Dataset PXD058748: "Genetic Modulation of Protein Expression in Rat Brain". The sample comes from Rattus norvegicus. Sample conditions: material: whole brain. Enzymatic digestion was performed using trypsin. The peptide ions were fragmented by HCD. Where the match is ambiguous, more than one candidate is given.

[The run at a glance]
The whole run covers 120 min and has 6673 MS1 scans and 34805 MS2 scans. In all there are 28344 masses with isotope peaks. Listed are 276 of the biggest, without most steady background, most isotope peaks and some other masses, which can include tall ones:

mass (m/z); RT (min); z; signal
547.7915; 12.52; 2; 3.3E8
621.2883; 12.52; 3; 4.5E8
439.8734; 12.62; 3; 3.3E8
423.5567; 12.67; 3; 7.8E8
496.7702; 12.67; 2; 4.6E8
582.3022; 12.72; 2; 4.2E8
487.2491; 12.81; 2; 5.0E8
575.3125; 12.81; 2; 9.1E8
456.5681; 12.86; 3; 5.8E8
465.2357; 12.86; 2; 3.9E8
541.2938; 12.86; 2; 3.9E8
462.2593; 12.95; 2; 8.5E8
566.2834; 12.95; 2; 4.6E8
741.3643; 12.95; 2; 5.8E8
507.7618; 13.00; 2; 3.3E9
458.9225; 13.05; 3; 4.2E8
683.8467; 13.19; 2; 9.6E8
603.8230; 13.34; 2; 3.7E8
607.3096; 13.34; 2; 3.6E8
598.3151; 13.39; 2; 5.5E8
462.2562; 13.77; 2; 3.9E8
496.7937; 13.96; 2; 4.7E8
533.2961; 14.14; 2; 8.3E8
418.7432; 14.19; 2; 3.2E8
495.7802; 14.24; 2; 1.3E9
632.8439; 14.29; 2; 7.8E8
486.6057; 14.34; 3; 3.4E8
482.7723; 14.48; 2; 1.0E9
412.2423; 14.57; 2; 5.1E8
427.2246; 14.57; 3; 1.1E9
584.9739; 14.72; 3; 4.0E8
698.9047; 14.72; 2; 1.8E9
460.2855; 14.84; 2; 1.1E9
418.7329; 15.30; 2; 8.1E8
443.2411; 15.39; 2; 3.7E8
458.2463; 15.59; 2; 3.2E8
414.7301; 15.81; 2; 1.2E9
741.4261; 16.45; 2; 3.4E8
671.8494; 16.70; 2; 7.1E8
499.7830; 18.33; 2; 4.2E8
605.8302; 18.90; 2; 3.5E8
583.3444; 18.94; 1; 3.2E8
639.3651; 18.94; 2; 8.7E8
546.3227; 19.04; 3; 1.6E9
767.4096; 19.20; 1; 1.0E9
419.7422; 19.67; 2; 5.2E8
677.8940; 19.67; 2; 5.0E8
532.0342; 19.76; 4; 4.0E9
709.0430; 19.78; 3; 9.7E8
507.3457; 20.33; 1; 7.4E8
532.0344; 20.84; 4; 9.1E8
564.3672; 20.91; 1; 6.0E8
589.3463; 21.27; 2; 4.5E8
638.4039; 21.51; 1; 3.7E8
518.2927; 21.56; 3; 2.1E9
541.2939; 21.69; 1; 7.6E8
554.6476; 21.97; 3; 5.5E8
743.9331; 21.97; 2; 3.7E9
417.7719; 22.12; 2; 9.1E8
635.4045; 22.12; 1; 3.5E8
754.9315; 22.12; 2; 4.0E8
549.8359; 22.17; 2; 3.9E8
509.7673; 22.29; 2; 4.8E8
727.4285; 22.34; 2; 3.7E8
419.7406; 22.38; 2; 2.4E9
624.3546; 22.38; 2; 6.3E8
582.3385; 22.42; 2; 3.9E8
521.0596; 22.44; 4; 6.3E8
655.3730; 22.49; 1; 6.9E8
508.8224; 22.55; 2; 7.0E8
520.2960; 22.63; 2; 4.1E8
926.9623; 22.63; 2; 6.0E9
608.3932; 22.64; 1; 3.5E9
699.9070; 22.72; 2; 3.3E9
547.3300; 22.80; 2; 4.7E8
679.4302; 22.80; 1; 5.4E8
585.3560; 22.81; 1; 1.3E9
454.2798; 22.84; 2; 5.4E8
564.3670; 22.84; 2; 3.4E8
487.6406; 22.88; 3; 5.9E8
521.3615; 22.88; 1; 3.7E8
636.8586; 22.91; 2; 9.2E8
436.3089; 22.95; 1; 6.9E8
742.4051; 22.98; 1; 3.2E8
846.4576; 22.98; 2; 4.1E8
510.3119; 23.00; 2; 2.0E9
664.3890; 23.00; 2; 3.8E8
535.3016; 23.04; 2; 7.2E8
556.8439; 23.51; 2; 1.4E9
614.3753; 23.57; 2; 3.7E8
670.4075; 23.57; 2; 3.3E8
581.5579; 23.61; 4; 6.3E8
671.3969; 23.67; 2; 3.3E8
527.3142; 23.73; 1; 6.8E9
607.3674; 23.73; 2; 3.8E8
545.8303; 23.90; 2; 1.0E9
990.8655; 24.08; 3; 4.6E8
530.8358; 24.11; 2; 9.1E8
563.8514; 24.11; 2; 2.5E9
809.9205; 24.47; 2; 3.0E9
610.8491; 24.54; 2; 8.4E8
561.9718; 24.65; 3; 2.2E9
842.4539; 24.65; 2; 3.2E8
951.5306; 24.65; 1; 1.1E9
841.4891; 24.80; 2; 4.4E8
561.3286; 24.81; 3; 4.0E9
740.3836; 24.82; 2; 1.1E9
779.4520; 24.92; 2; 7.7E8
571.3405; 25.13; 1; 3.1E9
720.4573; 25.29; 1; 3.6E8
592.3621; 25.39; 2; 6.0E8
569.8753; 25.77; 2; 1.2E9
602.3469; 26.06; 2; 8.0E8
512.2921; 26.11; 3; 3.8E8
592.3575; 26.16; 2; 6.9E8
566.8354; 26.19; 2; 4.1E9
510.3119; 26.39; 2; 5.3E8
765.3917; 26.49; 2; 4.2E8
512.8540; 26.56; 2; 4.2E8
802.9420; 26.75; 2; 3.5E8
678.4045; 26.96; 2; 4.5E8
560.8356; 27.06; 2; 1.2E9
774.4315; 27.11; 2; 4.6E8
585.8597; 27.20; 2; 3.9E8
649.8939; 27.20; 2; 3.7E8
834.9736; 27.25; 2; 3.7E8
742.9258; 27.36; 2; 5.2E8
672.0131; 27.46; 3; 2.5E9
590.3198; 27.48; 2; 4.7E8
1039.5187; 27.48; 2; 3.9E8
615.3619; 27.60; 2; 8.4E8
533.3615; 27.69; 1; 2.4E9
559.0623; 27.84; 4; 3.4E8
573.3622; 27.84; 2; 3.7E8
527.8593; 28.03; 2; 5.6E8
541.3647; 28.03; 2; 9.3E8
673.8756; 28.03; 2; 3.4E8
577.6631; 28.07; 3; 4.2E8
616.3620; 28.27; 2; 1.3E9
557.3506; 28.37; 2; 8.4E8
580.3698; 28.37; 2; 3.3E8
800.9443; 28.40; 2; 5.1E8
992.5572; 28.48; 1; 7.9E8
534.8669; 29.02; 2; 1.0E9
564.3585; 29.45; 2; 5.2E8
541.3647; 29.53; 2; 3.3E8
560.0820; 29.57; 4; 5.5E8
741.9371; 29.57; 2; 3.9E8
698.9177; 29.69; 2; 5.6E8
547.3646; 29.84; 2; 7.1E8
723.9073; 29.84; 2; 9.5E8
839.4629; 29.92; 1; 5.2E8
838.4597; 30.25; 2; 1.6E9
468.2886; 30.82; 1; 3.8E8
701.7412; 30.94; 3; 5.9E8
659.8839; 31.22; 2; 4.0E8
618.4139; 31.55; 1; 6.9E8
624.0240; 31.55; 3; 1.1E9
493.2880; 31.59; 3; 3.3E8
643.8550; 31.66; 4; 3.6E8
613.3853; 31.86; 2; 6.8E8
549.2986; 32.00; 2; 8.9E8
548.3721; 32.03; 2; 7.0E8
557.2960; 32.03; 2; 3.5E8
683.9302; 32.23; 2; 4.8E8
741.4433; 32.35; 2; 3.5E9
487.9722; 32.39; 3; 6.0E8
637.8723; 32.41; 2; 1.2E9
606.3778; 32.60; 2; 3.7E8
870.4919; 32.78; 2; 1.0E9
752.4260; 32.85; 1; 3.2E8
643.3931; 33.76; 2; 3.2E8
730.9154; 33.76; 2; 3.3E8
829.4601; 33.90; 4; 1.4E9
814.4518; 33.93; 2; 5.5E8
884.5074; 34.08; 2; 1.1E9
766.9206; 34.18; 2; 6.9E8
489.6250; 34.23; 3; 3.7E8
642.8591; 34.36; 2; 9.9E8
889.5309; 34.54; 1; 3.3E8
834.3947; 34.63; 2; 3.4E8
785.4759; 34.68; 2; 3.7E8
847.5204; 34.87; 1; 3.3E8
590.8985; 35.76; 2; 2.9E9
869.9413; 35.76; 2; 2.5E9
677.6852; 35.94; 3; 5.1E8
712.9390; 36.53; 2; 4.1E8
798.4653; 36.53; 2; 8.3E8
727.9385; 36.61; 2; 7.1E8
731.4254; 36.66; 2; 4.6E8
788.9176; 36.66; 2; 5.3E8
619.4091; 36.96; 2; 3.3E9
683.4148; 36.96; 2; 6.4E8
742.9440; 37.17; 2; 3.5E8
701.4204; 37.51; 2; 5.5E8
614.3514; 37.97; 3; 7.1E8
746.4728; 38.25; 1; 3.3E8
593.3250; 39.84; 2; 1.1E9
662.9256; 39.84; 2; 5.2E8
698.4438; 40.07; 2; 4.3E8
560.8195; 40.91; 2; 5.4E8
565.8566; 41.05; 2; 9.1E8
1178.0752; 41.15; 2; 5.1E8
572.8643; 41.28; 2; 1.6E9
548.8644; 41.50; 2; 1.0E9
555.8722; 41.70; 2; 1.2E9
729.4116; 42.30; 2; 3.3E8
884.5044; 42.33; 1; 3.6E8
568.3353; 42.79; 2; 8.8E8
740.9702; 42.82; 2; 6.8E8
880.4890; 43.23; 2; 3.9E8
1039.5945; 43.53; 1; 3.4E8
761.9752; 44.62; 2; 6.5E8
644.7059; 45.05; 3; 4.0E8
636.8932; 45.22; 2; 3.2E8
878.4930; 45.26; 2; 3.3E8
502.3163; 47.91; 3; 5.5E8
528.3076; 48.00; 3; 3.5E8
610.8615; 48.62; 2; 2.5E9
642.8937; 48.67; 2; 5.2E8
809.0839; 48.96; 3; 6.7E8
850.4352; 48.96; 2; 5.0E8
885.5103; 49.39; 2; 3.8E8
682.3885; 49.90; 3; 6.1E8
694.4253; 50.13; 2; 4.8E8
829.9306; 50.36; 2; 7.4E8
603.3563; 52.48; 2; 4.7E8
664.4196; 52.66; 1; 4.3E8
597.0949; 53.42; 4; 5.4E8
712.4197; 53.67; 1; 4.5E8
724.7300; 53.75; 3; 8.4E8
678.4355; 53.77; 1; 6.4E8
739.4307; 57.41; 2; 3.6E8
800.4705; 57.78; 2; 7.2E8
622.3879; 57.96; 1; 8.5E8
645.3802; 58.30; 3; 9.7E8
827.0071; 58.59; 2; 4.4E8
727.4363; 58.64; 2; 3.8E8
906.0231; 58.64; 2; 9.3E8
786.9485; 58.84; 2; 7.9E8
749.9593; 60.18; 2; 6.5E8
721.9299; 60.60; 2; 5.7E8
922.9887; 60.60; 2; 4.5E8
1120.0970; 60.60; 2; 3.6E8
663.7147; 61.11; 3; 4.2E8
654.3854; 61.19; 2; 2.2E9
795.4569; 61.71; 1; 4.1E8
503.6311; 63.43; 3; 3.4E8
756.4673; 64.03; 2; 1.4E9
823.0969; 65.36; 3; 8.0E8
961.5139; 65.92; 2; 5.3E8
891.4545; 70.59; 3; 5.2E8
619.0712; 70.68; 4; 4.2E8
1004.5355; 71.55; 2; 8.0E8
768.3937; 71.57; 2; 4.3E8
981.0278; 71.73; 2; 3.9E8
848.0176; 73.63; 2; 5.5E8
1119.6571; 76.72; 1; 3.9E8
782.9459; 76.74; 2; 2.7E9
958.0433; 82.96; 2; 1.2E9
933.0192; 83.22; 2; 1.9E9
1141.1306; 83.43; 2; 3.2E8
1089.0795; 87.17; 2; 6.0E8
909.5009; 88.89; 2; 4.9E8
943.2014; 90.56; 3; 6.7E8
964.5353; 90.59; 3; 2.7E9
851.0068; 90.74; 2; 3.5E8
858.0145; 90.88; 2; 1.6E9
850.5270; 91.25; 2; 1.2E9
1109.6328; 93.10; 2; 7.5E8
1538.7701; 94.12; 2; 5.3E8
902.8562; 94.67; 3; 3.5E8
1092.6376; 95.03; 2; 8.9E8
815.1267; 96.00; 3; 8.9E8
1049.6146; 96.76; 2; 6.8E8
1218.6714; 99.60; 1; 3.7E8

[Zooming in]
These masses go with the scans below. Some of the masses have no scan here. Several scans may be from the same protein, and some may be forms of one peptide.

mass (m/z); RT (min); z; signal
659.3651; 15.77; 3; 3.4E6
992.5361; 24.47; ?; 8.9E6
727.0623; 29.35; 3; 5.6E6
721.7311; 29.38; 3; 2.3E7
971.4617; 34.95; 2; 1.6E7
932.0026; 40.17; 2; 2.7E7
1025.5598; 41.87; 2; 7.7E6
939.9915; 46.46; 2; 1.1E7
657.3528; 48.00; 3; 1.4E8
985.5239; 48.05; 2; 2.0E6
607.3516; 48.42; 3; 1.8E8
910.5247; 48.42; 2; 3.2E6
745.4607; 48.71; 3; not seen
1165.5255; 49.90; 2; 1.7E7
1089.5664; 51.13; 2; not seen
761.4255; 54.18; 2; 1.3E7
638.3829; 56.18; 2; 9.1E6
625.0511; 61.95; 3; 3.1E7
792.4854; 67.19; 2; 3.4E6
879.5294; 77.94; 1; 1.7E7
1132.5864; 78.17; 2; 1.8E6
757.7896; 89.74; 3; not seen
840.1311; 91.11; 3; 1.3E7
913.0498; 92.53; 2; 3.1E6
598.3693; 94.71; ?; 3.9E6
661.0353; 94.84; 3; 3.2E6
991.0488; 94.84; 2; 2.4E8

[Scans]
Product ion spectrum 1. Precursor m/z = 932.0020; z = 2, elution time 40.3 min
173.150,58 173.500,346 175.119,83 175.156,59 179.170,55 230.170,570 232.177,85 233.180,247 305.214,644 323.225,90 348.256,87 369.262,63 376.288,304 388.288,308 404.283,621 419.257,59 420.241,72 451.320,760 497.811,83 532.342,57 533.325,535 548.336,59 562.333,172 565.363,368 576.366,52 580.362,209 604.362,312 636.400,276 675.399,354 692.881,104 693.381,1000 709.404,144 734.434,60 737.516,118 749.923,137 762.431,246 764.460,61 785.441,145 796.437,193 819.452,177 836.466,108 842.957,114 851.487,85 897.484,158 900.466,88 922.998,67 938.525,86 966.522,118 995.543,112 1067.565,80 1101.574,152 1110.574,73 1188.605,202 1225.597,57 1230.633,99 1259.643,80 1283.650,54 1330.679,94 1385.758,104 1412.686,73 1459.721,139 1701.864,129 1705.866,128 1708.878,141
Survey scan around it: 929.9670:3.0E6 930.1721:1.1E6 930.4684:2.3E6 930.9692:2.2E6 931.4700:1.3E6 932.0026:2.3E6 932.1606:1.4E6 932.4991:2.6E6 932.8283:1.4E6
Candidates:
  (+304.21)-VEAASGFTSEEK(+304.21), secure
Source protein: Ubiquitin carboxyl-terminal hydrolase CYLD (Cyld, Q66H62)
Fragment assignments: y1 at 451.320, tag ion at 305.214, b1 at 404.283, b2 at 533.325, b4 at 675.399, b3 at 604.362, a1 at 376.288, b5 at 762.431, y2 at 580.362, y8 at 1188.605, y4 at 796.437, b6 at 819.452, y5 at 897.484, y7 at 1101.574, y3 at 709.404, y11 at 1459.721, b7 at 966.522, y10 at 1330.679, a7 at 938.525, b8 at 1067.565, y9 at 1259.643, b11 at 1412.686, precursor-H2O 2+ at 922.998, a5 at 734.434, b10 at 1283.650, a3 at 576.366

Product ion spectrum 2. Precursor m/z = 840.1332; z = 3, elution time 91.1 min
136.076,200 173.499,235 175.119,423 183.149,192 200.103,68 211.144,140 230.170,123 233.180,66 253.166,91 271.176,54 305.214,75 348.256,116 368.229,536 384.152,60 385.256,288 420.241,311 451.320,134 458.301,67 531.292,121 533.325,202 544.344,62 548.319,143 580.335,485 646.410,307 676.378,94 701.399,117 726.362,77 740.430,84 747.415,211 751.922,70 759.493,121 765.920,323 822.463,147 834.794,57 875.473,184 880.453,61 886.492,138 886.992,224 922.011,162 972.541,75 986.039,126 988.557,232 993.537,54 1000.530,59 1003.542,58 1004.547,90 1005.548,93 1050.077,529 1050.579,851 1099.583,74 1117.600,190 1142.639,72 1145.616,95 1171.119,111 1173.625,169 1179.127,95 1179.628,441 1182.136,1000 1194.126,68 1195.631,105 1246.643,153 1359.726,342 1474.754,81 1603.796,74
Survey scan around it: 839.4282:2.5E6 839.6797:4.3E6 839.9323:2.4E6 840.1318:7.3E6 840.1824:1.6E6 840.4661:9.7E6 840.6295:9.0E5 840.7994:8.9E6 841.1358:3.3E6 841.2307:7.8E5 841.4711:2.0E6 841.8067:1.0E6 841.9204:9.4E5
Candidates:
  (+304.21)-DIILREDLEELQAQYPIR, secure
Source protein: NADH-cytochrome b5 reductase 1 (Cyb5r1, Q5EB81)
Fragment assignments: y17 2+ M+1 at 1050.579, y3-NH3 at 368.229, y17 2+ at 1050.077, b7 2+ at 580.335, y1 at 175.119, y11 at 1359.726, b10 2+ at 765.920, b1 at 420.241, b3 at 646.410, y3 at 385.256, y8 at 988.557, b12 2+ M+1 at 886.992, y6 at 747.415, b2 at 533.325, imm Y at 136.076, int. PI-CO at 183.149, y9 at 1117.600, y7 at 875.473, b13 2+ at 922.011, y10 at 1246.643, b11 2+ at 822.463, y4 at 548.319, int. PI at 211.144, b12 2+ at 886.492, b14 2+ at 986.039, b4 at 759.493, y4-NH3 at 531.292, b9 2+ at 701.399, y5 at 676.378, y12 at 1474.754, tag ion at 305.214, y9-H2O at 1099.583, y13 at 1603.796, b7-NH3 at 1142.639, int. QA at 200.103, b5 2+ at 458.301, y14 2+ at 880.453, y16 2+ at 993.537, y2-NH3 at 271.176

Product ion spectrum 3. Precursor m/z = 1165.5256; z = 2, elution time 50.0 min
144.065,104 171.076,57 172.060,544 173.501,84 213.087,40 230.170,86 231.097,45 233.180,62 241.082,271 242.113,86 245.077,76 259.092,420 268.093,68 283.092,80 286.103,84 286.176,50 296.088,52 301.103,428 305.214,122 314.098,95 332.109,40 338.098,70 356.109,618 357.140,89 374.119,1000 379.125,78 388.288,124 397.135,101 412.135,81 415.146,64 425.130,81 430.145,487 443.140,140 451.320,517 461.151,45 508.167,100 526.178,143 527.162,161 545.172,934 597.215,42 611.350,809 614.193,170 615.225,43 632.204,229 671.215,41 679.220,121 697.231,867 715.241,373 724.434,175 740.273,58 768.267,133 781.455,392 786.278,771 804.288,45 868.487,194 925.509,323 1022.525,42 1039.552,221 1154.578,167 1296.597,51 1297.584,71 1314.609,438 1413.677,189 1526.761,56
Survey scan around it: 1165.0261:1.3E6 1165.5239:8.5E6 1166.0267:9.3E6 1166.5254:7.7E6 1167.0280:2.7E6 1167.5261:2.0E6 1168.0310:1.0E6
Candidates:
  (+42.01)-EEEDSTALVC(+57.02)DNGSGLC(+57.02)K(+304.21), secure
Source protein: Actin, aortic smooth muscle (Acta2, P62738)
Fragment assignments: int. EED at 374.119, b4 at 545.172, y2 at 611.350, b7-H2O at 786.278, int. EED-H2O at 356.109, b1 at 172.060, y1 at 451.320, b3 at 430.145, y9 at 1314.609, b2 at 301.103, int. EE at 259.092, y4 at 781.455, b6-H2O at 715.241, y6 at 925.509, int. EE-H2O at 241.082, b5 at 632.204, y7 at 1039.552, y5 at 868.487, y10 at 1413.677, y3 at 724.434, b5-H2O at 614.193, y8 at 1154.578, b4-H2O at 527.162, tag ion at 305.214, a1 at 144.065, int. EDS-H2O at 314.098, b3-H2O at 412.135, b2-H2O at 283.092, int. ED at 245.077, y9-NH3 at 1297.584, y11 at 1526.761, y9-H2O at 1296.597, int. TAL at 286.176, b7 at 804.288, int. EE-CO at 231.097, int. EEDS at 461.151, y7-NH3 at 1022.525, int. EDS at 332.109

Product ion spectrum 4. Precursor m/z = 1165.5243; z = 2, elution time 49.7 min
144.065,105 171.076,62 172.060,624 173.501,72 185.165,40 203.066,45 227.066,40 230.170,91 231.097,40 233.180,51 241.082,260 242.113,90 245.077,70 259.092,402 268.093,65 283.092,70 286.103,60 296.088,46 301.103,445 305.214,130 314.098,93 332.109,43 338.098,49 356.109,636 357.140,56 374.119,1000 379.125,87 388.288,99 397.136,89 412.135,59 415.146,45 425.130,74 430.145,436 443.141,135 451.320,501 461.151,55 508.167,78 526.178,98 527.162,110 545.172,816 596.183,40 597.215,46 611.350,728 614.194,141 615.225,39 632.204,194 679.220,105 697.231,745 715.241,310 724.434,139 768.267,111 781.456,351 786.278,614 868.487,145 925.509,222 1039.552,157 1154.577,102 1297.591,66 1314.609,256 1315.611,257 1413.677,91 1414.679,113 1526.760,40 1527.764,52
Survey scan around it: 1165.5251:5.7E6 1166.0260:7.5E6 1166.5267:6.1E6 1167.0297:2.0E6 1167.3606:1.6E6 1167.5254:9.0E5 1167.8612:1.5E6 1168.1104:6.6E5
The same precursor as scan 3 and at about the same time. The peaks in common include that scan's y4, y5, y6, y7, y8, y9, y10 and y11.
Candidates:
  (+42.01)-EEEDSTALVC(+57.02)DNGSGLC(+57.02)K(+304.21), secure
Source protein: Actin, aortic smooth muscle (Acta2, P62738)
Fragment assignments: int. EED at 374.119, b4 at 545.172, y2 at 611.350, int. EED-H2O at 356.109, b1 at 172.060, b7-H2O at 786.278, y1 at 451.320, b2 at 301.103, b3 at 430.145, int. EE at 259.092, y4 at 781.456, b6-H2O at 715.241, int. EE-H2O at 241.082, y9 M+1 at 1315.611, y9 at 1314.609, y6 at 925.509, b5 at 632.204, y7 at 1039.552, y5 at 868.487, b5-H2O at 614.194, y3 at 724.434, tag ion at 305.214, y10 M+1 at 1414.679, b4-H2O at 527.162, a1 at 144.065, y8 at 1154.577, int. EDS-H2O at 314.098, y10 at 1413.677, int. ED at 245.077, b2-H2O at 283.092, y9-NH3 at 1297.591, b3-H2O at 412.135, int. EEDS at 461.151, y11 M+1 at 1527.764, int. DS at 203.066, int. EDS at 332.109, int. EE-CO at 231.097, int. ED-H2O at 227.066, y11 at 1526.760

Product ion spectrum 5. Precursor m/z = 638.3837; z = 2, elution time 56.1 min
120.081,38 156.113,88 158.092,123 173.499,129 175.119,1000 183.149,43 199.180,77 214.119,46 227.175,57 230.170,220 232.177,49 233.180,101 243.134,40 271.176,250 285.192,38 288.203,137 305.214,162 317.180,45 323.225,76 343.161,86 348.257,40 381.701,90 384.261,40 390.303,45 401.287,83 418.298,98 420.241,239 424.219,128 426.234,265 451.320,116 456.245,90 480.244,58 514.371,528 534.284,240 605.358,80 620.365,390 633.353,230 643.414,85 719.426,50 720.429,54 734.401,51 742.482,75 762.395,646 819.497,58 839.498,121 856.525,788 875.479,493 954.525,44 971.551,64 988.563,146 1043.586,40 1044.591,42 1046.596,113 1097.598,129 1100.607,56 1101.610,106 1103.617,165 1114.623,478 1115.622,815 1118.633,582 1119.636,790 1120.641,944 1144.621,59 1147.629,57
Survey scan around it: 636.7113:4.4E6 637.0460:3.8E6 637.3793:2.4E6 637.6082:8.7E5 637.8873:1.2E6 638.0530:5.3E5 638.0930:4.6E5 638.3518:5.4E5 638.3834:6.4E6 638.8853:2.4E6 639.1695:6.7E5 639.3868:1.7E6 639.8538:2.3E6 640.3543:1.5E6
Candidates:
  (+304.21)-DNVELILR, secure
Source protein: ARF GTPase-activating protein GIT2 (Git2, Q66H91)
Fragment assignments: y1 at 175.119, y7 at 856.525, b4 at 762.395, y4 at 514.371, b5 at 875.479, y2-NH3 at 271.176, b2 at 534.284, b1 at 420.241, b3 at 633.353, tag ion at 305.214, b6 at 988.563, y2 at 288.203, y1-NH3 at 158.092, y7-NH3 at 839.498, int. NVEL at 456.245, int. NVE at 343.161, y5 at 643.414, y3 at 401.287, a3 at 605.358, int. LI-CO at 199.180, y6 at 742.482, int. LI at 227.175, a4 at 734.401, int. NV at 214.119, y3-NH3 at 384.261, int. EL at 243.134

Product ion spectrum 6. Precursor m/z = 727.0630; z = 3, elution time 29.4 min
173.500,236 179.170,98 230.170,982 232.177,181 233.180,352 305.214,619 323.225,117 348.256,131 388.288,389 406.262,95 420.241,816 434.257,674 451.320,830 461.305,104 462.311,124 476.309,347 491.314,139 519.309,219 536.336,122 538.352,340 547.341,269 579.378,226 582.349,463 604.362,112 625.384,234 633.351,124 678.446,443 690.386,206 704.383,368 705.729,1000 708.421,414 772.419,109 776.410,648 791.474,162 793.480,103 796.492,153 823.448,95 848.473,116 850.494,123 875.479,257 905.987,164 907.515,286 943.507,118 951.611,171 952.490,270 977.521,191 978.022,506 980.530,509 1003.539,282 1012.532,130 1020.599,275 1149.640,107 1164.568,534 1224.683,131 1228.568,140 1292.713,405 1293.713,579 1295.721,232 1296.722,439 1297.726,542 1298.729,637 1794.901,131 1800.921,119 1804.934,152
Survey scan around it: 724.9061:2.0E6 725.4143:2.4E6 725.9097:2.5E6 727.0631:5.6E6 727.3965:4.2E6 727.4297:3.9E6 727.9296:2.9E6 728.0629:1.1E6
Candidates:
  (+304.21)-DVK(+304.21)PDEDM(+15.99)SSK(+304.21), secure
Source protein: Enhancer trap locus 4 (Etl4, A0A8I6GEH8)
Fragment assignments: precursor-CH4SO 3+ at 705.729, y1 at 451.320, b1 at 420.241, tag ion at 305.214, y8-CH4SO at 1164.568, b5 2+ at 582.349, y4-CH4SO at 708.421, b7 2+ at 704.383, b3 2+ at 476.309, y2 at 538.352, y6-CH4SO at 952.490, y3 at 625.384, b2 at 519.309, b3 at 951.611, y8 at 1228.568, a2 at 491.314, y4 at 772.419, y5-CH4SO at 823.448

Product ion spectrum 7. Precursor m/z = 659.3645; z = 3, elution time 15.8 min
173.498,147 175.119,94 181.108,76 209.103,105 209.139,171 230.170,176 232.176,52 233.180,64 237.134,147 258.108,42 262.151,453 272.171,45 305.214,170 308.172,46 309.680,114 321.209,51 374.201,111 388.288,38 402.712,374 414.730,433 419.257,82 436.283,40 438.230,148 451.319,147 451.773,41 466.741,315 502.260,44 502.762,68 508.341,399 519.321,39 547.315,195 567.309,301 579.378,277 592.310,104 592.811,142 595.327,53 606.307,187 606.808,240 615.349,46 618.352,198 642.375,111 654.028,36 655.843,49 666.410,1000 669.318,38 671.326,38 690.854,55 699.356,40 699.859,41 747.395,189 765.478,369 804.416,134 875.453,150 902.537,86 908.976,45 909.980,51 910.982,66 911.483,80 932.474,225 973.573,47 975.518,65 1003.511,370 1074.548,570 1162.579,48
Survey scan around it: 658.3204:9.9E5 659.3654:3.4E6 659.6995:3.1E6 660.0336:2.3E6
Candidates:
  (+304.21)-NQAEGAGAAHVSAGK(+304.21), secure
Source protein: Enhancer trap locus 4 (Etl4, A0A8I6GEH8)
Fragment assignments: y4 at 666.410, b9 at 1074.548, y2 at 508.341, b8 at 1003.511, y5 at 765.478, y3 at 579.378, b10 2+ M+1 at 606.808, b7 at 932.474, b3 at 618.352, b2 at 547.315, b4 at 747.395, b10 2+ at 606.307, int. HV-CO at 209.139, tag ion at 305.214, b6 at 875.453, int. HV at 237.134, y1 at 451.319, b5 at 804.416, int. AH at 209.103, y6 at 902.537, b1 at 419.257, int. AH-CO at 181.108, a8 at 975.518, b11 2+ at 655.843, y7 at 973.573, y11 2+ at 615.349, int. AHV at 308.172, int. AEG at 258.108, y6 2+ at 451.773, b12 2+ M+1 at 699.859, b12 2+ at 699.356, a2 at 519.321

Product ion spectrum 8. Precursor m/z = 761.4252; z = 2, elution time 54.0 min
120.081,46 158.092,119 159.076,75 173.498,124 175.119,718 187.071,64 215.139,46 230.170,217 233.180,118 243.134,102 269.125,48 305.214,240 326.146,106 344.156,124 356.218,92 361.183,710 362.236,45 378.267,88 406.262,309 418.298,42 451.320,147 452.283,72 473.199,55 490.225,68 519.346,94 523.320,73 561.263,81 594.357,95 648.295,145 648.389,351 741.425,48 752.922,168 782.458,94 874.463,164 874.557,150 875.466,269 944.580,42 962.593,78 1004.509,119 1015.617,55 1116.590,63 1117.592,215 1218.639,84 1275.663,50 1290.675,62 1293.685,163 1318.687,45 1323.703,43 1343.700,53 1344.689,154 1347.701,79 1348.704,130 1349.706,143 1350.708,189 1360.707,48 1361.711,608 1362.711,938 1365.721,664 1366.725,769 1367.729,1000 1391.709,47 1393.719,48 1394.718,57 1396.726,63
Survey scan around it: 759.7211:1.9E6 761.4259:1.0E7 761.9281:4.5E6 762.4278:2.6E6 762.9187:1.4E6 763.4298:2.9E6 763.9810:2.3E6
Candidates:
  (+304.21)-TLELISAEGER, secure
Source protein: Nucleoporin 214 (Nup214, D4ACK1)
Fragment assignments: y1 at 175.119, y3 at 361.183, b3 at 648.389, b1 at 406.262, tag ion at 305.214, y8 at 874.463, b5 at 874.557, y6 at 648.295, y3-NH3 at 344.156, y1-NH3 at 158.092, b2 at 519.346, int. LEL at 356.218, a1 at 378.267, y5 at 561.263, y4 at 490.225, y10 at 1116.590, y4-NH3 at 473.199

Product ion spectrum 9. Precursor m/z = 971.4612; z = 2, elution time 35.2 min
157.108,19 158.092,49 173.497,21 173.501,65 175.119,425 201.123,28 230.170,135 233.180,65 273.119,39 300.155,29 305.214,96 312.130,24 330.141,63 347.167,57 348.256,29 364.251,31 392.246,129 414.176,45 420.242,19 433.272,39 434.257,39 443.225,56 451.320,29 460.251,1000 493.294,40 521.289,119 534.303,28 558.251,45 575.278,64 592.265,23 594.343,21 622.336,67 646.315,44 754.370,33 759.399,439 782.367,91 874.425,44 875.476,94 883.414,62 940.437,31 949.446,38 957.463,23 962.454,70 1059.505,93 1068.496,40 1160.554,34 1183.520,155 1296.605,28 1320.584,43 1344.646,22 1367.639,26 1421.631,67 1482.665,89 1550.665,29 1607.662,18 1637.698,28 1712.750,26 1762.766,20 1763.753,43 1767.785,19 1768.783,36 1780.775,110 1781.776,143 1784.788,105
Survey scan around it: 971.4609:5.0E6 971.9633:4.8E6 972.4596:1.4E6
Candidates:
  (+304.21)-SETC(+57.02)TGQDLADLGDR, secure
Source protein: SPARC/osteonectin, cwcv and kazal like domains proteoglycan 2 (Spock2, A0ABK0M3A9)
Fragment assignments: y4 at 460.251, y7 at 759.399, y1 at 175.119, b8 at 1183.520, b1 at 392.246, b2 at 521.289, tag ion at 305.214, y10 at 1059.505, b4 at 782.367, b11 at 1482.665, precursor-H2O 2+ at 962.454, y13 at 1421.631, b3 at 622.336, y5 at 575.278, y3-NH3 at 330.141, b5 at 883.414, y3 at 347.167, y4-NH3 at 443.225, y1-NH3 at 158.092, y5-NH3 at 558.251, y6 at 646.315, y8 at 874.425, y12 at 1320.584, b7 at 1068.496, a2 at 493.294, y2-NH3 at 273.119, b14 M+1 at 1768.783, y11 at 1160.554, a4 at 754.370, a1 at 364.251, b6 at 940.437, y14 at 1550.665, int. DLA at 300.155, b9 at 1296.605, b10 at 1367.639, a3 at 594.343, y1-H2O at 157.108, b14 at 1767.785

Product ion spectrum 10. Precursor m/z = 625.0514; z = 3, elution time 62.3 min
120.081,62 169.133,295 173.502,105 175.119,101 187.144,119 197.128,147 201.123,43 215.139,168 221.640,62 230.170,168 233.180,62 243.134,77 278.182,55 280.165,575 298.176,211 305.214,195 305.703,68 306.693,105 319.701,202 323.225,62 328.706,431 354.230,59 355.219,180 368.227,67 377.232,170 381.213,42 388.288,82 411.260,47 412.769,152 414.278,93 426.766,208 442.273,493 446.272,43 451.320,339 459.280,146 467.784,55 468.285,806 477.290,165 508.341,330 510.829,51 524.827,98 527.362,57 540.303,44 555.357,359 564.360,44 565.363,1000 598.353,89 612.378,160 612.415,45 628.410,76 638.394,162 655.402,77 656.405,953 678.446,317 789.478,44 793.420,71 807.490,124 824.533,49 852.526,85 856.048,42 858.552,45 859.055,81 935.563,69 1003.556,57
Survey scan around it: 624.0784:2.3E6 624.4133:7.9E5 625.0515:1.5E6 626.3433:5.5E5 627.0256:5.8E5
Candidates:
  (+304.21)-HLTPVTLELGGK(+304.21), secure
Source protein: Aldehyde dehydrogenase family 3 member A2 (Aldh3a2, P30839) (or a close relative)
Fragment assignments: y3 at 565.363, b3 at 656.405, b6-H2O 2+ at 468.285, int. TPV-H2O at 280.165, b1 at 442.273, b3 2+ at 328.706, b2 at 555.357, y1 at 451.320, y2 at 508.341, y4 at 678.446, int. PV-CO at 169.133, int. TPV at 298.176, b5 2+ at 426.766, b3-H2O 2+ at 319.701, tag ion at 305.214, b4 2+ at 377.232, int. LT at 215.139, b6 2+ at 477.290, b3-H2O at 638.394, int. PV at 197.128, y5 at 807.490, int. LT-CO at 187.144, b7-H2O 2+ at 524.827, a1 at 414.278, b8 2+ at 598.353, b5 at 852.526, int. LE at 243.134, a3 at 628.410, b6-H2O at 935.563, b4-H2O 2+ at 368.227, b1 2+ at 221.640, a2 at 527.362, b2 2+ at 278.182, a5 at 824.533, int. LTPV at 411.260, y5-H2O at 789.478, int. PVTLE at 540.303, int. VT at 201.123

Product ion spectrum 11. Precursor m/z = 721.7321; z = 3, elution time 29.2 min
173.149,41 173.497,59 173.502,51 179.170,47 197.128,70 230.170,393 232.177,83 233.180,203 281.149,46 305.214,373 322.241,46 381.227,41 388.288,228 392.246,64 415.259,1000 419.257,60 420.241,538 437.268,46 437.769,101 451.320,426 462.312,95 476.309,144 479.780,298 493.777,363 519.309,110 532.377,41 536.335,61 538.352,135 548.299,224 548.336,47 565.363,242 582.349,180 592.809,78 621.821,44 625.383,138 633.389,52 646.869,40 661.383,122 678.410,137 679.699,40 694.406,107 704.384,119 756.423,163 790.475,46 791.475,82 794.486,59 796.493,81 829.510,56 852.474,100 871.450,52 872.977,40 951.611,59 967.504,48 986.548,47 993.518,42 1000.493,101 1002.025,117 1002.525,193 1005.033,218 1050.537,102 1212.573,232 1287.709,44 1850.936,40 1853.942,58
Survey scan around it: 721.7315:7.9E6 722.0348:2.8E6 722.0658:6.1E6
Relative to scan 6, the neutral mass is about 15.99 Da lighter. Shared peaks include that scan's b2, b3, b3 2+, b5 2+, b7 2+, y1, y2 and y3. Shifted by that mass: scan 6's y4 to 756.423, y8 to 1212.573.
Candidates:
  (+304.21)-DVK(+304.21)PDEDMSSK(+304.21), secure
Source protein: Enhancer trap locus 4 (Etl4, A0A8I6GEH8)
Fragment assignments: b1 at 420.241, y1 at 451.320, tag ion at 305.214, y8 at 1212.573, b5 2+ at 582.349, y4 at 756.423, b3 2+ at 476.309, y3 at 625.383, y2 at 538.352, b7 2+ at 704.384, b2 at 519.309, y6 at 1000.493, a1 at 392.246, b3 at 951.611, y5 at 871.450, b6 2+ at 646.869

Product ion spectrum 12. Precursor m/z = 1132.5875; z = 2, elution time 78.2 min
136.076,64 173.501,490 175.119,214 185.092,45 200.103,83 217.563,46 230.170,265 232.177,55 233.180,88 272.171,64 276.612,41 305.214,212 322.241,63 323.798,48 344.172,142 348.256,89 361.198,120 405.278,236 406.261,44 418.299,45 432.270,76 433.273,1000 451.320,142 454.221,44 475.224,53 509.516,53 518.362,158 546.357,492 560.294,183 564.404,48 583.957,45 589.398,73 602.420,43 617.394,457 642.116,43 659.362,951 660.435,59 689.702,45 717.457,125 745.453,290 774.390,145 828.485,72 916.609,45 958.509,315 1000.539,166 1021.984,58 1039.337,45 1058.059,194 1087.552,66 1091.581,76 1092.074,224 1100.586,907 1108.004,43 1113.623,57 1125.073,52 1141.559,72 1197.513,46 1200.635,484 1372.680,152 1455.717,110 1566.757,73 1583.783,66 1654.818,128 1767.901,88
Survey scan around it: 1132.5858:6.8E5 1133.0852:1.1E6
Candidates:
  (+304.21)-QLAQM(+15.99)GDLEAIDVAQWR, secure
Source protein: ADP-ribosylhydrolase ARH1 (Adprh, Q02589)
Fragment assignments: b1 at 433.273, y5 at 659.362, precursor-CH4SO 2+ at 1100.586, b2 at 546.357, y10 at 1200.635, b3 at 617.394, y8 at 958.509, b4 at 745.453, a1 at 405.278, y1 at 175.119, tag ion at 305.214, y4 at 560.294, b7-CH4SO at 1000.539, a2 at 518.362, y12 at 1372.680, y6 at 774.390, y2-NH3 at 344.172, y15-CH4SO at 1654.818, a4 at 717.457, y2 at 361.198, y13-CH4SO at 1455.717, y16-CH4SO at 1767.901, int. AQ at 200.103, a3 at 589.398, b5-CH4SO at 828.485, y14-CH4SO at 1583.783, y9 at 1087.552, b8-CH4SO at 1113.623

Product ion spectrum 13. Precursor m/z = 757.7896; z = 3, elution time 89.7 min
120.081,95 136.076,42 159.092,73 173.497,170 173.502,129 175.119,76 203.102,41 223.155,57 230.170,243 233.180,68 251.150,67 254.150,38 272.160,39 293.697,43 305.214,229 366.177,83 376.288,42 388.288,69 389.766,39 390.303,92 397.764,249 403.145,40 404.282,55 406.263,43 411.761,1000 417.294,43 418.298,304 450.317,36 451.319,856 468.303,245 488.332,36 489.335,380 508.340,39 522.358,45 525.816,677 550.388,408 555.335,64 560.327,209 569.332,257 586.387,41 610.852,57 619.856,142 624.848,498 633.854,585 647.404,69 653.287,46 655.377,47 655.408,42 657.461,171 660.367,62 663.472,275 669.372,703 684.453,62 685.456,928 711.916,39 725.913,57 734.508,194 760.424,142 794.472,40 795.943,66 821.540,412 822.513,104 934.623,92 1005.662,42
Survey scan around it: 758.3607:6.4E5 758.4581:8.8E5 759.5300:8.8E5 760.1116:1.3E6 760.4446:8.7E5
Candidates:
  (+304.21)-IAPVHIDSEAISALVK(+304.21), secure
Source protein: Sister chromatid cohesion protein PDS5 homolog A (Pds5a, A4L9P7)
Fragment assignments: b5 2+ at 411.761, b4 at 685.456, y1 at 451.319, b10 2+ at 669.372, b7 2+ at 525.816, b9 2+ at 633.854, b9-H2O 2+ at 624.848, y5 at 821.540, y2 at 550.388, b2 at 489.335, b1 at 418.298, y3 at 663.472, b8 2+ at 569.332, b6 2+ at 468.303, tag ion at 305.214, b8-H2O 2+ at 560.327, y4 at 734.508, a4 at 657.461, b12-H2O 2+ at 760.424, b5 at 822.513, a1 at 390.303, y6 at 934.623, int. HID at 366.177, int. HI at 251.150, b13-H2O 2+ at 795.943, b10-H2O 2+ at 660.367, b11 2+ at 725.913, int. HI-CO at 223.155, y7 at 1005.662, b3 at 586.387, int. DSEA at 403.145, int. AIS at 272.160, int. AIS-H2O at 254.150

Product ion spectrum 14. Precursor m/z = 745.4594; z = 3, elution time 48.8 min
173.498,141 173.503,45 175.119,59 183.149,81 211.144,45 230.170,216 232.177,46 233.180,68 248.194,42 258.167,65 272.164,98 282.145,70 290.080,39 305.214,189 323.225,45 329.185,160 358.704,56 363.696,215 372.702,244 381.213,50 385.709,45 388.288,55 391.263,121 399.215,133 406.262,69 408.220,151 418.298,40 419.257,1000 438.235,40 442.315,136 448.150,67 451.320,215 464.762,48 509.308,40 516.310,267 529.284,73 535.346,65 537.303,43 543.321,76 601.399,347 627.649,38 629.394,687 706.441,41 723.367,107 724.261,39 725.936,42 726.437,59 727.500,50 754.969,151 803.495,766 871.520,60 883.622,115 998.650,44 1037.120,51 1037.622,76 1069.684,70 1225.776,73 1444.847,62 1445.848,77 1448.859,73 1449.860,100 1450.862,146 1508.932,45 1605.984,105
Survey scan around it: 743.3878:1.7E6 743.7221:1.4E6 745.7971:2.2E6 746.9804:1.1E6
Candidates:
  (+304.21)-NPLPPSVGVADK(+304.21)K(+304.21), secure
Source protein: SERPINE1 mRNA-binding protein 1 (Serbp1, Q6AXS5)
Fragment assignments: b1 at 419.257, y10 2+ at 803.495, b3 at 629.394, a3 at 601.399, b2 at 516.310, y1 at 451.320, tag ion at 305.214, y9 2+ at 754.969, y2 2+ at 442.315, a1 at 391.263, y2 at 883.622, y10 at 1605.984, int. PL-CO at 183.149, y6 at 1225.776, int. PPS at 282.145, y4 at 1069.684, y4 2+ at 535.346, int. PPSV at 381.213, y9 at 1508.932, int. PL at 211.144, y3 at 998.650, int. PPSVGV at 537.303, y8 2+ at 706.441, int. PPSVG at 438.235

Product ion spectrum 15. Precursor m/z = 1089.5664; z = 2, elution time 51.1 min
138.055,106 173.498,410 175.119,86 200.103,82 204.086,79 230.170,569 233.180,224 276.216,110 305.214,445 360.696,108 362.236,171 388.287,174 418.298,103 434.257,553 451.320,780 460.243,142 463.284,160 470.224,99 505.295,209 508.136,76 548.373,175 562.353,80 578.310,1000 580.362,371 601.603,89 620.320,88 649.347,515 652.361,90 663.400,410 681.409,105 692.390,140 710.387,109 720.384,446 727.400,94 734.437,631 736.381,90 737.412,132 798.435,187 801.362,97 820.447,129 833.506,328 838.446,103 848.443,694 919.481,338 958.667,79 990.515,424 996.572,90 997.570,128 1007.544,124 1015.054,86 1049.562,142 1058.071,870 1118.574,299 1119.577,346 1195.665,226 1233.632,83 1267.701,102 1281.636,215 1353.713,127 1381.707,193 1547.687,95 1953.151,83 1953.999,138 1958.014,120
Candidates:
  (+304.21)-GTDAAQAAQYVAM(+15.99)EK(+304.21), secure
Source protein: Enhancer trap locus 4 (Etl4, A0A8I6GEH8)
Fragment assignments: b3 at 578.310, y1 at 451.320, b6 at 848.443, y4-CH4SO at 734.437, b4 at 649.347, b5 at 720.384, tag ion at 305.214, b8 at 990.515, y3-CH4SO at 663.400, y2 at 580.362, b9 M+1 at 1119.577, b7 at 919.481, y5-CH4SO at 833.506, b9 at 1118.574, y8-CH4SO at 1195.665, b10 at 1281.636, y4 at 798.435, b1 at 362.236, b2 at 463.284, a5 at 692.390, a6 at 820.447, y3 at 727.400, y6-CH4SO at 996.572, y2-H2O at 562.353

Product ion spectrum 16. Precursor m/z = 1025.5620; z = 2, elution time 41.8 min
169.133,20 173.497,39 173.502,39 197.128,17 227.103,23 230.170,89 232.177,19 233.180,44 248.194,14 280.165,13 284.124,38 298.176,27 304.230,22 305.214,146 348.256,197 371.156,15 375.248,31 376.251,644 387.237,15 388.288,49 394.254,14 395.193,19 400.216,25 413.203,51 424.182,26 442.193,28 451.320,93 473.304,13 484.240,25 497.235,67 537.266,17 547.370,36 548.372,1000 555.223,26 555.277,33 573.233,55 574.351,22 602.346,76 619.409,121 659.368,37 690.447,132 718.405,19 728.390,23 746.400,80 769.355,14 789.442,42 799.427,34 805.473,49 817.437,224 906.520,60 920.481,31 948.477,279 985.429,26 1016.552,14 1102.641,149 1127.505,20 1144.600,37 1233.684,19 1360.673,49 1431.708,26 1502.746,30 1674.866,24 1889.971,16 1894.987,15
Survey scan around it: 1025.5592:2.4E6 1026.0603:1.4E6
Candidates:
  (+304.21)-APEGSAMPVTDAAPK(+304.21), secure
Source protein: Septin-9 (Septin9, Q9QZR6)
Fragment assignments: y2 at 548.372, b1 at 376.251, b7 at 948.477, b6 at 817.437, a1 at 348.256, y8 at 1102.641, tag ion at 305.214, y4 at 690.447, y3 at 619.409, y1 at 451.320, b5 at 746.400, b3 at 602.346, y6 at 906.520, int. PEGSAM at 573.233, int. PVTD at 413.203, y5 at 805.473, b11 at 1360.673, a6 at 789.442, int. PEG at 284.124, b4 at 659.368, b9 at 1144.600, b6-H2O at 799.427, int. PVTDAA at 555.277, a7 at 920.481, b13 at 1502.746, int. PEGSA at 442.193, int. PVT at 298.176, b12 at 1431.708, int. PVTDA at 484.240, y14 at 1674.866, int. PE at 227.103, b5-H2O at 728.390, a3 at 574.351, int. PV-CO at 169.133, y9 at 1233.684, a5 at 718.405, int. PV at 197.128, int. PEGS at 371.156, precursor-H2O 2+ at 1016.552, int. PVT-H2O at 280.165, b2 at 473.304

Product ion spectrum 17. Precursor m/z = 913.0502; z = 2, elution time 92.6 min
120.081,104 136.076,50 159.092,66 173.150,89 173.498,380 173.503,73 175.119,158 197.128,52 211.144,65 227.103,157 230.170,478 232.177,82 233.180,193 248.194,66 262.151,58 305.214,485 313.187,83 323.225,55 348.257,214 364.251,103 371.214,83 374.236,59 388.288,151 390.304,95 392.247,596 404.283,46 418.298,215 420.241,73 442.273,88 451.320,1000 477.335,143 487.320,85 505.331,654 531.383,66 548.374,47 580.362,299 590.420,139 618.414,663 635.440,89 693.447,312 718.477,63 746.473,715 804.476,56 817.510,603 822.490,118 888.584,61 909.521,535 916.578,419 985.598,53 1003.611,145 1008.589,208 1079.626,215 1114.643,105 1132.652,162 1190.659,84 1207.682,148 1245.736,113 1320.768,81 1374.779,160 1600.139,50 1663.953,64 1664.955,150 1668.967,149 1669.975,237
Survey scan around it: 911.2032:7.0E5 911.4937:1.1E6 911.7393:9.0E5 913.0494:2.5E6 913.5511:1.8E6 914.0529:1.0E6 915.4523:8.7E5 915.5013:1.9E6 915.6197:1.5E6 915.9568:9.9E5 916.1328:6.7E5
Candidates:
  (+304.21)-SLLQAVSELEK(+304.21), secure
Source protein: E3 ubiquitin-protein ligase RNF187 (Rnf187, D3Z8N2)
Fragment assignments: y1 at 451.320, b4 at 746.473, b3 at 618.414, b2 at 505.331, b5 at 817.510, b1 at 392.247, y5 at 909.521, tag ion at 305.214, b6 at 916.578, y3 at 693.447, y2 at 580.362, y7 at 1079.626, y6 at 1008.589, b8 at 1132.652, b10 at 1374.779, y8 at 1207.682, b7 at 1003.611, a2 at 477.335, a3 at 590.420, y4 at 822.490, b9 at 1245.736, b8-H2O at 1114.643, a1 at 364.251, b2-H2O at 487.320, y8-NH3 at 1190.659, int. LQA at 313.187, y9 at 1320.768, a4 at 718.477, a6 at 888.584, y4-H2O at 804.476, b7-H2O at 985.598

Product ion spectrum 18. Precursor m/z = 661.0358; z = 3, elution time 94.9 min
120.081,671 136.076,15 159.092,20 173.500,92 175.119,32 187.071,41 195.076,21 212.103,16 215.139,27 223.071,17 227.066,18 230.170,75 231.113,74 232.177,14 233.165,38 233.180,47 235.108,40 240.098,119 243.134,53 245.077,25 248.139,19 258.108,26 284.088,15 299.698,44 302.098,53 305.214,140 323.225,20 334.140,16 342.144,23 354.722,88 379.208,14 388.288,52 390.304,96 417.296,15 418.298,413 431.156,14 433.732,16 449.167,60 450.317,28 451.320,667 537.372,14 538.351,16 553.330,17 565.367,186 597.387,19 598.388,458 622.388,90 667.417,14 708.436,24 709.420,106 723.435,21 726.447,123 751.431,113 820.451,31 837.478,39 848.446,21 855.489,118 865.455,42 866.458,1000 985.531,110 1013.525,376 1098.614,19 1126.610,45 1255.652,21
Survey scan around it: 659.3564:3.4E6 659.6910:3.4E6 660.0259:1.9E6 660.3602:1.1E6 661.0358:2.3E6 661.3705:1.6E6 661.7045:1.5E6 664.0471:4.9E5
Candidates:
  (+304.21)-IFGEDFIEQFK(+304.21), secure
Source protein: Heat shock 70 kDa protein 12A (Hspa12a, A0A8I6A691)
Fragment assignments: b5 at 866.458, imm F at 120.081, y1 at 451.320, y2 at 598.388, b1 at 418.298, b6 at 1013.525, b2 at 565.367, tag ion at 305.214, y3 at 726.447, int. EQ-H2O at 240.098, y4 at 855.489, b4 at 751.431, a6 at 985.531, y3-NH3 at 709.420, a1 at 390.304, b3 at 622.388, int. FGED at 449.167, int. IE at 243.134, int. GED at 302.098, b7 at 1126.610, y2 2+ at 299.698, int. GE at 187.071, y4-H2O at 837.478, int. IE-CO at 215.139, int. EQ at 258.108, int. ED at 245.077, y3-H2O at 708.436, b8 at 1255.652, a4 at 723.435, b5-H2O at 848.446, y6-NH3 at 1098.614, int. ED-H2O at 227.066, int. FGE at 334.140, int. GED-H2O at 284.088, a2 at 537.372

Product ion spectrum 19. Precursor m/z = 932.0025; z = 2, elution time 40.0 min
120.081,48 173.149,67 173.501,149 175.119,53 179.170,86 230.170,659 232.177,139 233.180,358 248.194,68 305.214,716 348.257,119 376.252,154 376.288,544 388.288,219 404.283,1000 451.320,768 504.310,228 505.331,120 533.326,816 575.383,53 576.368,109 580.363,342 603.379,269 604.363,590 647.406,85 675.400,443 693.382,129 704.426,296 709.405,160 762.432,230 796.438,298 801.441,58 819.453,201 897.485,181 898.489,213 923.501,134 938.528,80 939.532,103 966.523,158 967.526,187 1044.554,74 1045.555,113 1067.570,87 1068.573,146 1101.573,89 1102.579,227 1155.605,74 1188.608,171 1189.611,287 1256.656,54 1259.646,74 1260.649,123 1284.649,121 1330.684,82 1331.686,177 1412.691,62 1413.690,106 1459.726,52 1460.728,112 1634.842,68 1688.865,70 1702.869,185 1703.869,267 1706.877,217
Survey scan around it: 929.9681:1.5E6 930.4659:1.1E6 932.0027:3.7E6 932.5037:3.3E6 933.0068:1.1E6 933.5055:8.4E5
The same precursor as scan 1 and at about the same time. Recurring here: scan 1's y3, y4, y5, y7, y8, y9, y10 and y11.
Candidates:
  (+304.21)-VEAASGFTSEEK(+304.21), secure
Source protein: Ubiquitin carboxyl-terminal hydrolase CYLD (Cyld, Q66H62)
Fragment assignments: b1 at 404.283, b2 at 533.326, y1 at 451.320, tag ion at 305.214, b3 at 604.363, a1 at 376.288, b4 at 675.400, y2 at 580.363, y4 at 796.438, b5 at 762.432, b6 at 819.453, b7 M+1 at 967.526, y5 at 897.485, y8 at 1188.608, y3 at 709.405, b7 at 966.523, a2 at 505.331, a3 at 576.368, b11 M+1 at 1413.690, y7 at 1101.573, b8 at 1067.570, a4 at 647.406, y10 at 1330.684, a7 at 938.528, y9 at 1259.646, y6 at 1044.554, b11 at 1412.691, b6-H2O at 801.441, y11 at 1459.726, imm F at 120.081

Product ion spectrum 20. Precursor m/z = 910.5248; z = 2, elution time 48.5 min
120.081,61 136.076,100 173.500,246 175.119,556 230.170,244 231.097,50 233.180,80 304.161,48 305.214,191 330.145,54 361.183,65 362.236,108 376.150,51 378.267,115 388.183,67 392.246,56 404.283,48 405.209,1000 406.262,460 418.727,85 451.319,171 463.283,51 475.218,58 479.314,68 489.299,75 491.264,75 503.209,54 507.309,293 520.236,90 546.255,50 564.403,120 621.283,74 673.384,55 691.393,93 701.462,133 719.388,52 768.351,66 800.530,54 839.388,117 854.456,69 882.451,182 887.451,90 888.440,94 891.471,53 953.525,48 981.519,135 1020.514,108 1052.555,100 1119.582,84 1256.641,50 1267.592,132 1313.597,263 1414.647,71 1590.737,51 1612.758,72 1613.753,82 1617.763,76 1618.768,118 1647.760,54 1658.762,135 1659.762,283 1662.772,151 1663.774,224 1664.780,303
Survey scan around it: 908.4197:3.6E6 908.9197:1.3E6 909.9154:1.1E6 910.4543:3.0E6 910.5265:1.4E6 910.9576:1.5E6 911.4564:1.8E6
Candidates:
  (+304.21)-SLADEAEVHLK(+304.21), probable
Source protein: Growth arrest-specific protein 7 (Gas7, O55148)
Fragment assignments: tag ion at 305.214, y1 at 451.319, y3 at 701.462, y2 at 564.403, b7 at 1020.514, b4 at 691.393, b8 at 1119.582, b1 at 392.246, b4-H2O at 673.384, y4 at 800.530, b6 at 891.471, b9 at 1256.641

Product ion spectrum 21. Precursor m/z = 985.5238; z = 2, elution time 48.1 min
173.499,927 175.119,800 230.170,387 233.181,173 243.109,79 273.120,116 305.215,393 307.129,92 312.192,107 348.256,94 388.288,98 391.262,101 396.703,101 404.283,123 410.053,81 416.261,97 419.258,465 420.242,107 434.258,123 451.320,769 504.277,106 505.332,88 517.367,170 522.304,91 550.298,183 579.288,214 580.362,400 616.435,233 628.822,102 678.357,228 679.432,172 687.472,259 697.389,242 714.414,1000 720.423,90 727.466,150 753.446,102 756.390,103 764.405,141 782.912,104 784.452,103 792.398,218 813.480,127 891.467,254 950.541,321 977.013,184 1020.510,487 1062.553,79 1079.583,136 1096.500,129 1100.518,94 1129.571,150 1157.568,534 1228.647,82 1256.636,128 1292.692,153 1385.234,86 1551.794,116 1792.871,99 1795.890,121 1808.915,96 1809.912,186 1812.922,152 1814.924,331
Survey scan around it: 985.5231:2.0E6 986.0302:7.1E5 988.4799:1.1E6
Candidates:
  (+304.21)-NMQNVEHVPLTLDR, secure
Source protein: Proteasome subunit beta type-1 (Psmb1, P18421)
Fragment assignments: y6 at 714.414, y1 at 175.119, b7 at 1157.568, b6 at 1020.510, b1 at 419.258, tag ion at 305.215, y8 at 950.541, b5 at 891.467, y6-NH3 at 697.389, b3 at 678.357, b4 at 792.398, b7 2+ at 579.288, precursor-NH3 2+ at 977.013, b2 at 550.298, y11 at 1292.692, a7 at 1129.571, a4 at 764.405, y9 at 1079.583, b8 at 1256.636, y7 at 813.480, y2-NH3 at 273.120, y13 at 1551.794, int. PLT at 312.192, y4 at 504.277, b8 2+ at 628.822, a1 at 391.262, a2 at 522.304, a8 at 1228.647, y9-NH3 at 1062.553, int. QN at 243.109

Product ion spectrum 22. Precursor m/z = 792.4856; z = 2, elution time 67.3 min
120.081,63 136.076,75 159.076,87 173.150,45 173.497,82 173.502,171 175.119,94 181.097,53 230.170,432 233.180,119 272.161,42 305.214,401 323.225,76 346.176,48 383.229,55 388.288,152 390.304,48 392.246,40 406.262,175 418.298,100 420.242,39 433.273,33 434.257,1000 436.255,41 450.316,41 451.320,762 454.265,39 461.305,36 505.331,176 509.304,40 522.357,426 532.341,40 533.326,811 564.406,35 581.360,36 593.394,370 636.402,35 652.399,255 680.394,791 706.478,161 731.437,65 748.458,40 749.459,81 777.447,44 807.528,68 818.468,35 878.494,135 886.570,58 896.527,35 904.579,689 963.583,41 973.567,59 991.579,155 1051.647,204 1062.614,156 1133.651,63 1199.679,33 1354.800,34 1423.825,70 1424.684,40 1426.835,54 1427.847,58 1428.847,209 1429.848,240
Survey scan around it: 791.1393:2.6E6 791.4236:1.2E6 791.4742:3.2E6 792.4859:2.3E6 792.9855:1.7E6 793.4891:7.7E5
Candidates:
  (+304.21)-EVFPTLAAK(+304.21), secure
Source protein: Programmed cell death 6-interacting protein (Pdcd6ip, Q9QZA2)
Fragment assignments: b1 at 434.257, b2 at 533.326, b3 at 680.394, y1 at 451.320, y6 at 904.579, y2 at 522.357, tag ion at 305.214, y3 at 593.394, a3 at 652.399, y7 at 1051.647, a2 at 505.331, a1 at 406.262, y4 at 706.478, b7 at 1062.614, b6 at 991.579, b5 at 878.494, y5 at 807.528, imm F at 120.081, b8 at 1133.651, b6-H2O at 973.567, y6-H2O at 886.570, int. PTLA at 383.229, int. FPT at 346.176, b4 at 777.447, a6 at 963.583, int. PTLAA at 454.265

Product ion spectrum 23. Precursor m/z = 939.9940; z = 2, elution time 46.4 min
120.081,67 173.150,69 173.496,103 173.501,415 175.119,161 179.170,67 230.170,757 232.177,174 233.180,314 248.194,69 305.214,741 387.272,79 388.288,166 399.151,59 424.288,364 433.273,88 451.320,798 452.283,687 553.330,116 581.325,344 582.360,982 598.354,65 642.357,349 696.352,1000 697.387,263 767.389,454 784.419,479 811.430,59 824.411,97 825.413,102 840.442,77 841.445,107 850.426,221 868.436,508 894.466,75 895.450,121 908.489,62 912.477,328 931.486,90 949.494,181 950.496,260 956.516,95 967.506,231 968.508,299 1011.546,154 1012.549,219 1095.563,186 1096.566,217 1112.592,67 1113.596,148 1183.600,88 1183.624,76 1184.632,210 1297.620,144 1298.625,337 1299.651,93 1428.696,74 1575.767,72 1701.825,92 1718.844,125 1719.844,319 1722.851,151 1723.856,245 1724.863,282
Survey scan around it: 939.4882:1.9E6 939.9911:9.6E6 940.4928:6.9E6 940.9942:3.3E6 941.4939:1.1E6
Candidates:
  (+304.21)-FEDATVQSDMK(+304.21), secure
Source protein: Heat shock-related 70 kDa protein 2 (Hspa2, P14659)
Fragment assignments: b3 at 696.352, y2 at 582.360, y1 at 451.320, tag ion at 305.214, b1 at 452.283, b5 at 868.436, y4 at 784.419, b4 at 767.389, a1 at 424.288, b2 at 581.325, y5 at 912.477, y3 at 697.387, b6 at 967.506, b5-H2O at 850.426, b7 M+1 at 1096.566, b7 at 1095.563, b6-H2O at 949.494, y6 at 1011.546, b9 at 1297.620, y5-NH3 at 895.450, a2 at 553.330, precursor-NH3 2+ at 931.486, a5 at 840.442, y8 at 1183.624, y5-H2O at 894.466, y7 at 1112.592, imm F at 120.081

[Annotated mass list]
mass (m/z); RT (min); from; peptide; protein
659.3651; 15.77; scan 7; (+304.21)-NQAEGAGAAHVSAGK(+304.21); Etl4
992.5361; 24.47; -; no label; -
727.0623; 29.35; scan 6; (+304.21)-DVK(+304.21)PDEDM(+15.99)SSK(+304.21); Etl4
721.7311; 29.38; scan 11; (+304.21)-DVK(+304.21)PDEDMSSK(+304.21); Etl4
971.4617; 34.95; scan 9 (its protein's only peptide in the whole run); (+304.21)-SETC(+57.02)TGQDLADLGDR; Spock2 (rests on one peptide)
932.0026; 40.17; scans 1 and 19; (+304.21)-VEAASGFTSEEK(+304.21); Cyld
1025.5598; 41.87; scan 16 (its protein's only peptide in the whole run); (+304.21)-APEGSAMPVTDAAPK(+304.21); Septin9 (rests on one peptide)
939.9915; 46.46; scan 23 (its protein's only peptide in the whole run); (+304.21)-FEDATVQSDMK(+304.21); Hspa2 (rests on one peptide)
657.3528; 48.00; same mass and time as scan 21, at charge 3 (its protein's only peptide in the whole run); (+304.21)-NMQNVEHVPLTLDR; Psmb1 (rests on one peptide)
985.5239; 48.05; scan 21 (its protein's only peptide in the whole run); (+304.21)-NMQNVEHVPLTLDR; Psmb1 (rests on one peptide)
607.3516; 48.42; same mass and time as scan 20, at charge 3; (+304.21)-SLADEAEVHLK(+304.21); Gas7
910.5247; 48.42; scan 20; (+304.21)-SLADEAEVHLK(+304.21); Gas7
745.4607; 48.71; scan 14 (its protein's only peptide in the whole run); (+304.21)-NPLPPSVGVADK(+304.21)K(+304.21); Serbp1 (rests on one peptide)
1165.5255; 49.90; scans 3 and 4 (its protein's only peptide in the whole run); (+42.01)-EEEDSTALVC(+57.02)DNGSGLC(+57.02)K(+304.21); Acta2 (rests on one peptide)
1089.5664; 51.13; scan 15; (+304.21)-GTDAAQAAQYVAM(+15.99)EK(+304.21); Etl4
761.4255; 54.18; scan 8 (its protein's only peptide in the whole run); (+304.21)-TLELISAEGER; Nup214 (rests on one peptide)
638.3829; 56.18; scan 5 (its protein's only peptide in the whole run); (+304.21)-DNVELILR; Git2 (rests on one peptide)
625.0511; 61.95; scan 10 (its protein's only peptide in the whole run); (+304.21)-HLTPVTLELGGK(+304.21); Aldh3a2 (or a close relative) (rests on one peptide)
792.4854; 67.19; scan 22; (+304.21)-EVFPTLAAK(+304.21); Pdcd6ip
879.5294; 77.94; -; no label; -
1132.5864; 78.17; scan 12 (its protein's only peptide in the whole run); (+304.21)-QLAQM(+15.99)GDLEAIDVAQWR; Adprh (rests on one peptide)
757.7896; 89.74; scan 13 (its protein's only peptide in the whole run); (+304.21)-IAPVHIDSEAISALVK(+304.21); Pds5a (rests on one peptide)
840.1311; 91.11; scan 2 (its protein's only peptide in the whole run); (+304.21)-DIILREDLEELQAQYPIR; Cyb5r1 (rests on one peptide)
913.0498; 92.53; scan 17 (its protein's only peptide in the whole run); (+304.21)-SLLQAVSELEK(+304.21); Rnf187 (rests on one peptide)
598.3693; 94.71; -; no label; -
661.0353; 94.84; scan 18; (+304.21)-IFGEDFIEQFK(+304.21); Hspa12a
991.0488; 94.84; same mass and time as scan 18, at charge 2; (+304.21)-IFGEDFIEQFK(+304.21); Hspa12a

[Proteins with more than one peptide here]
- Scans 6, 7, 11 and 15: 3 peptides of Enhancer trap locus 4 (Etl4, A0A8I6GEH8). These scans cover residues 424-434, 658-672 and 880-894 of its 1992 residues.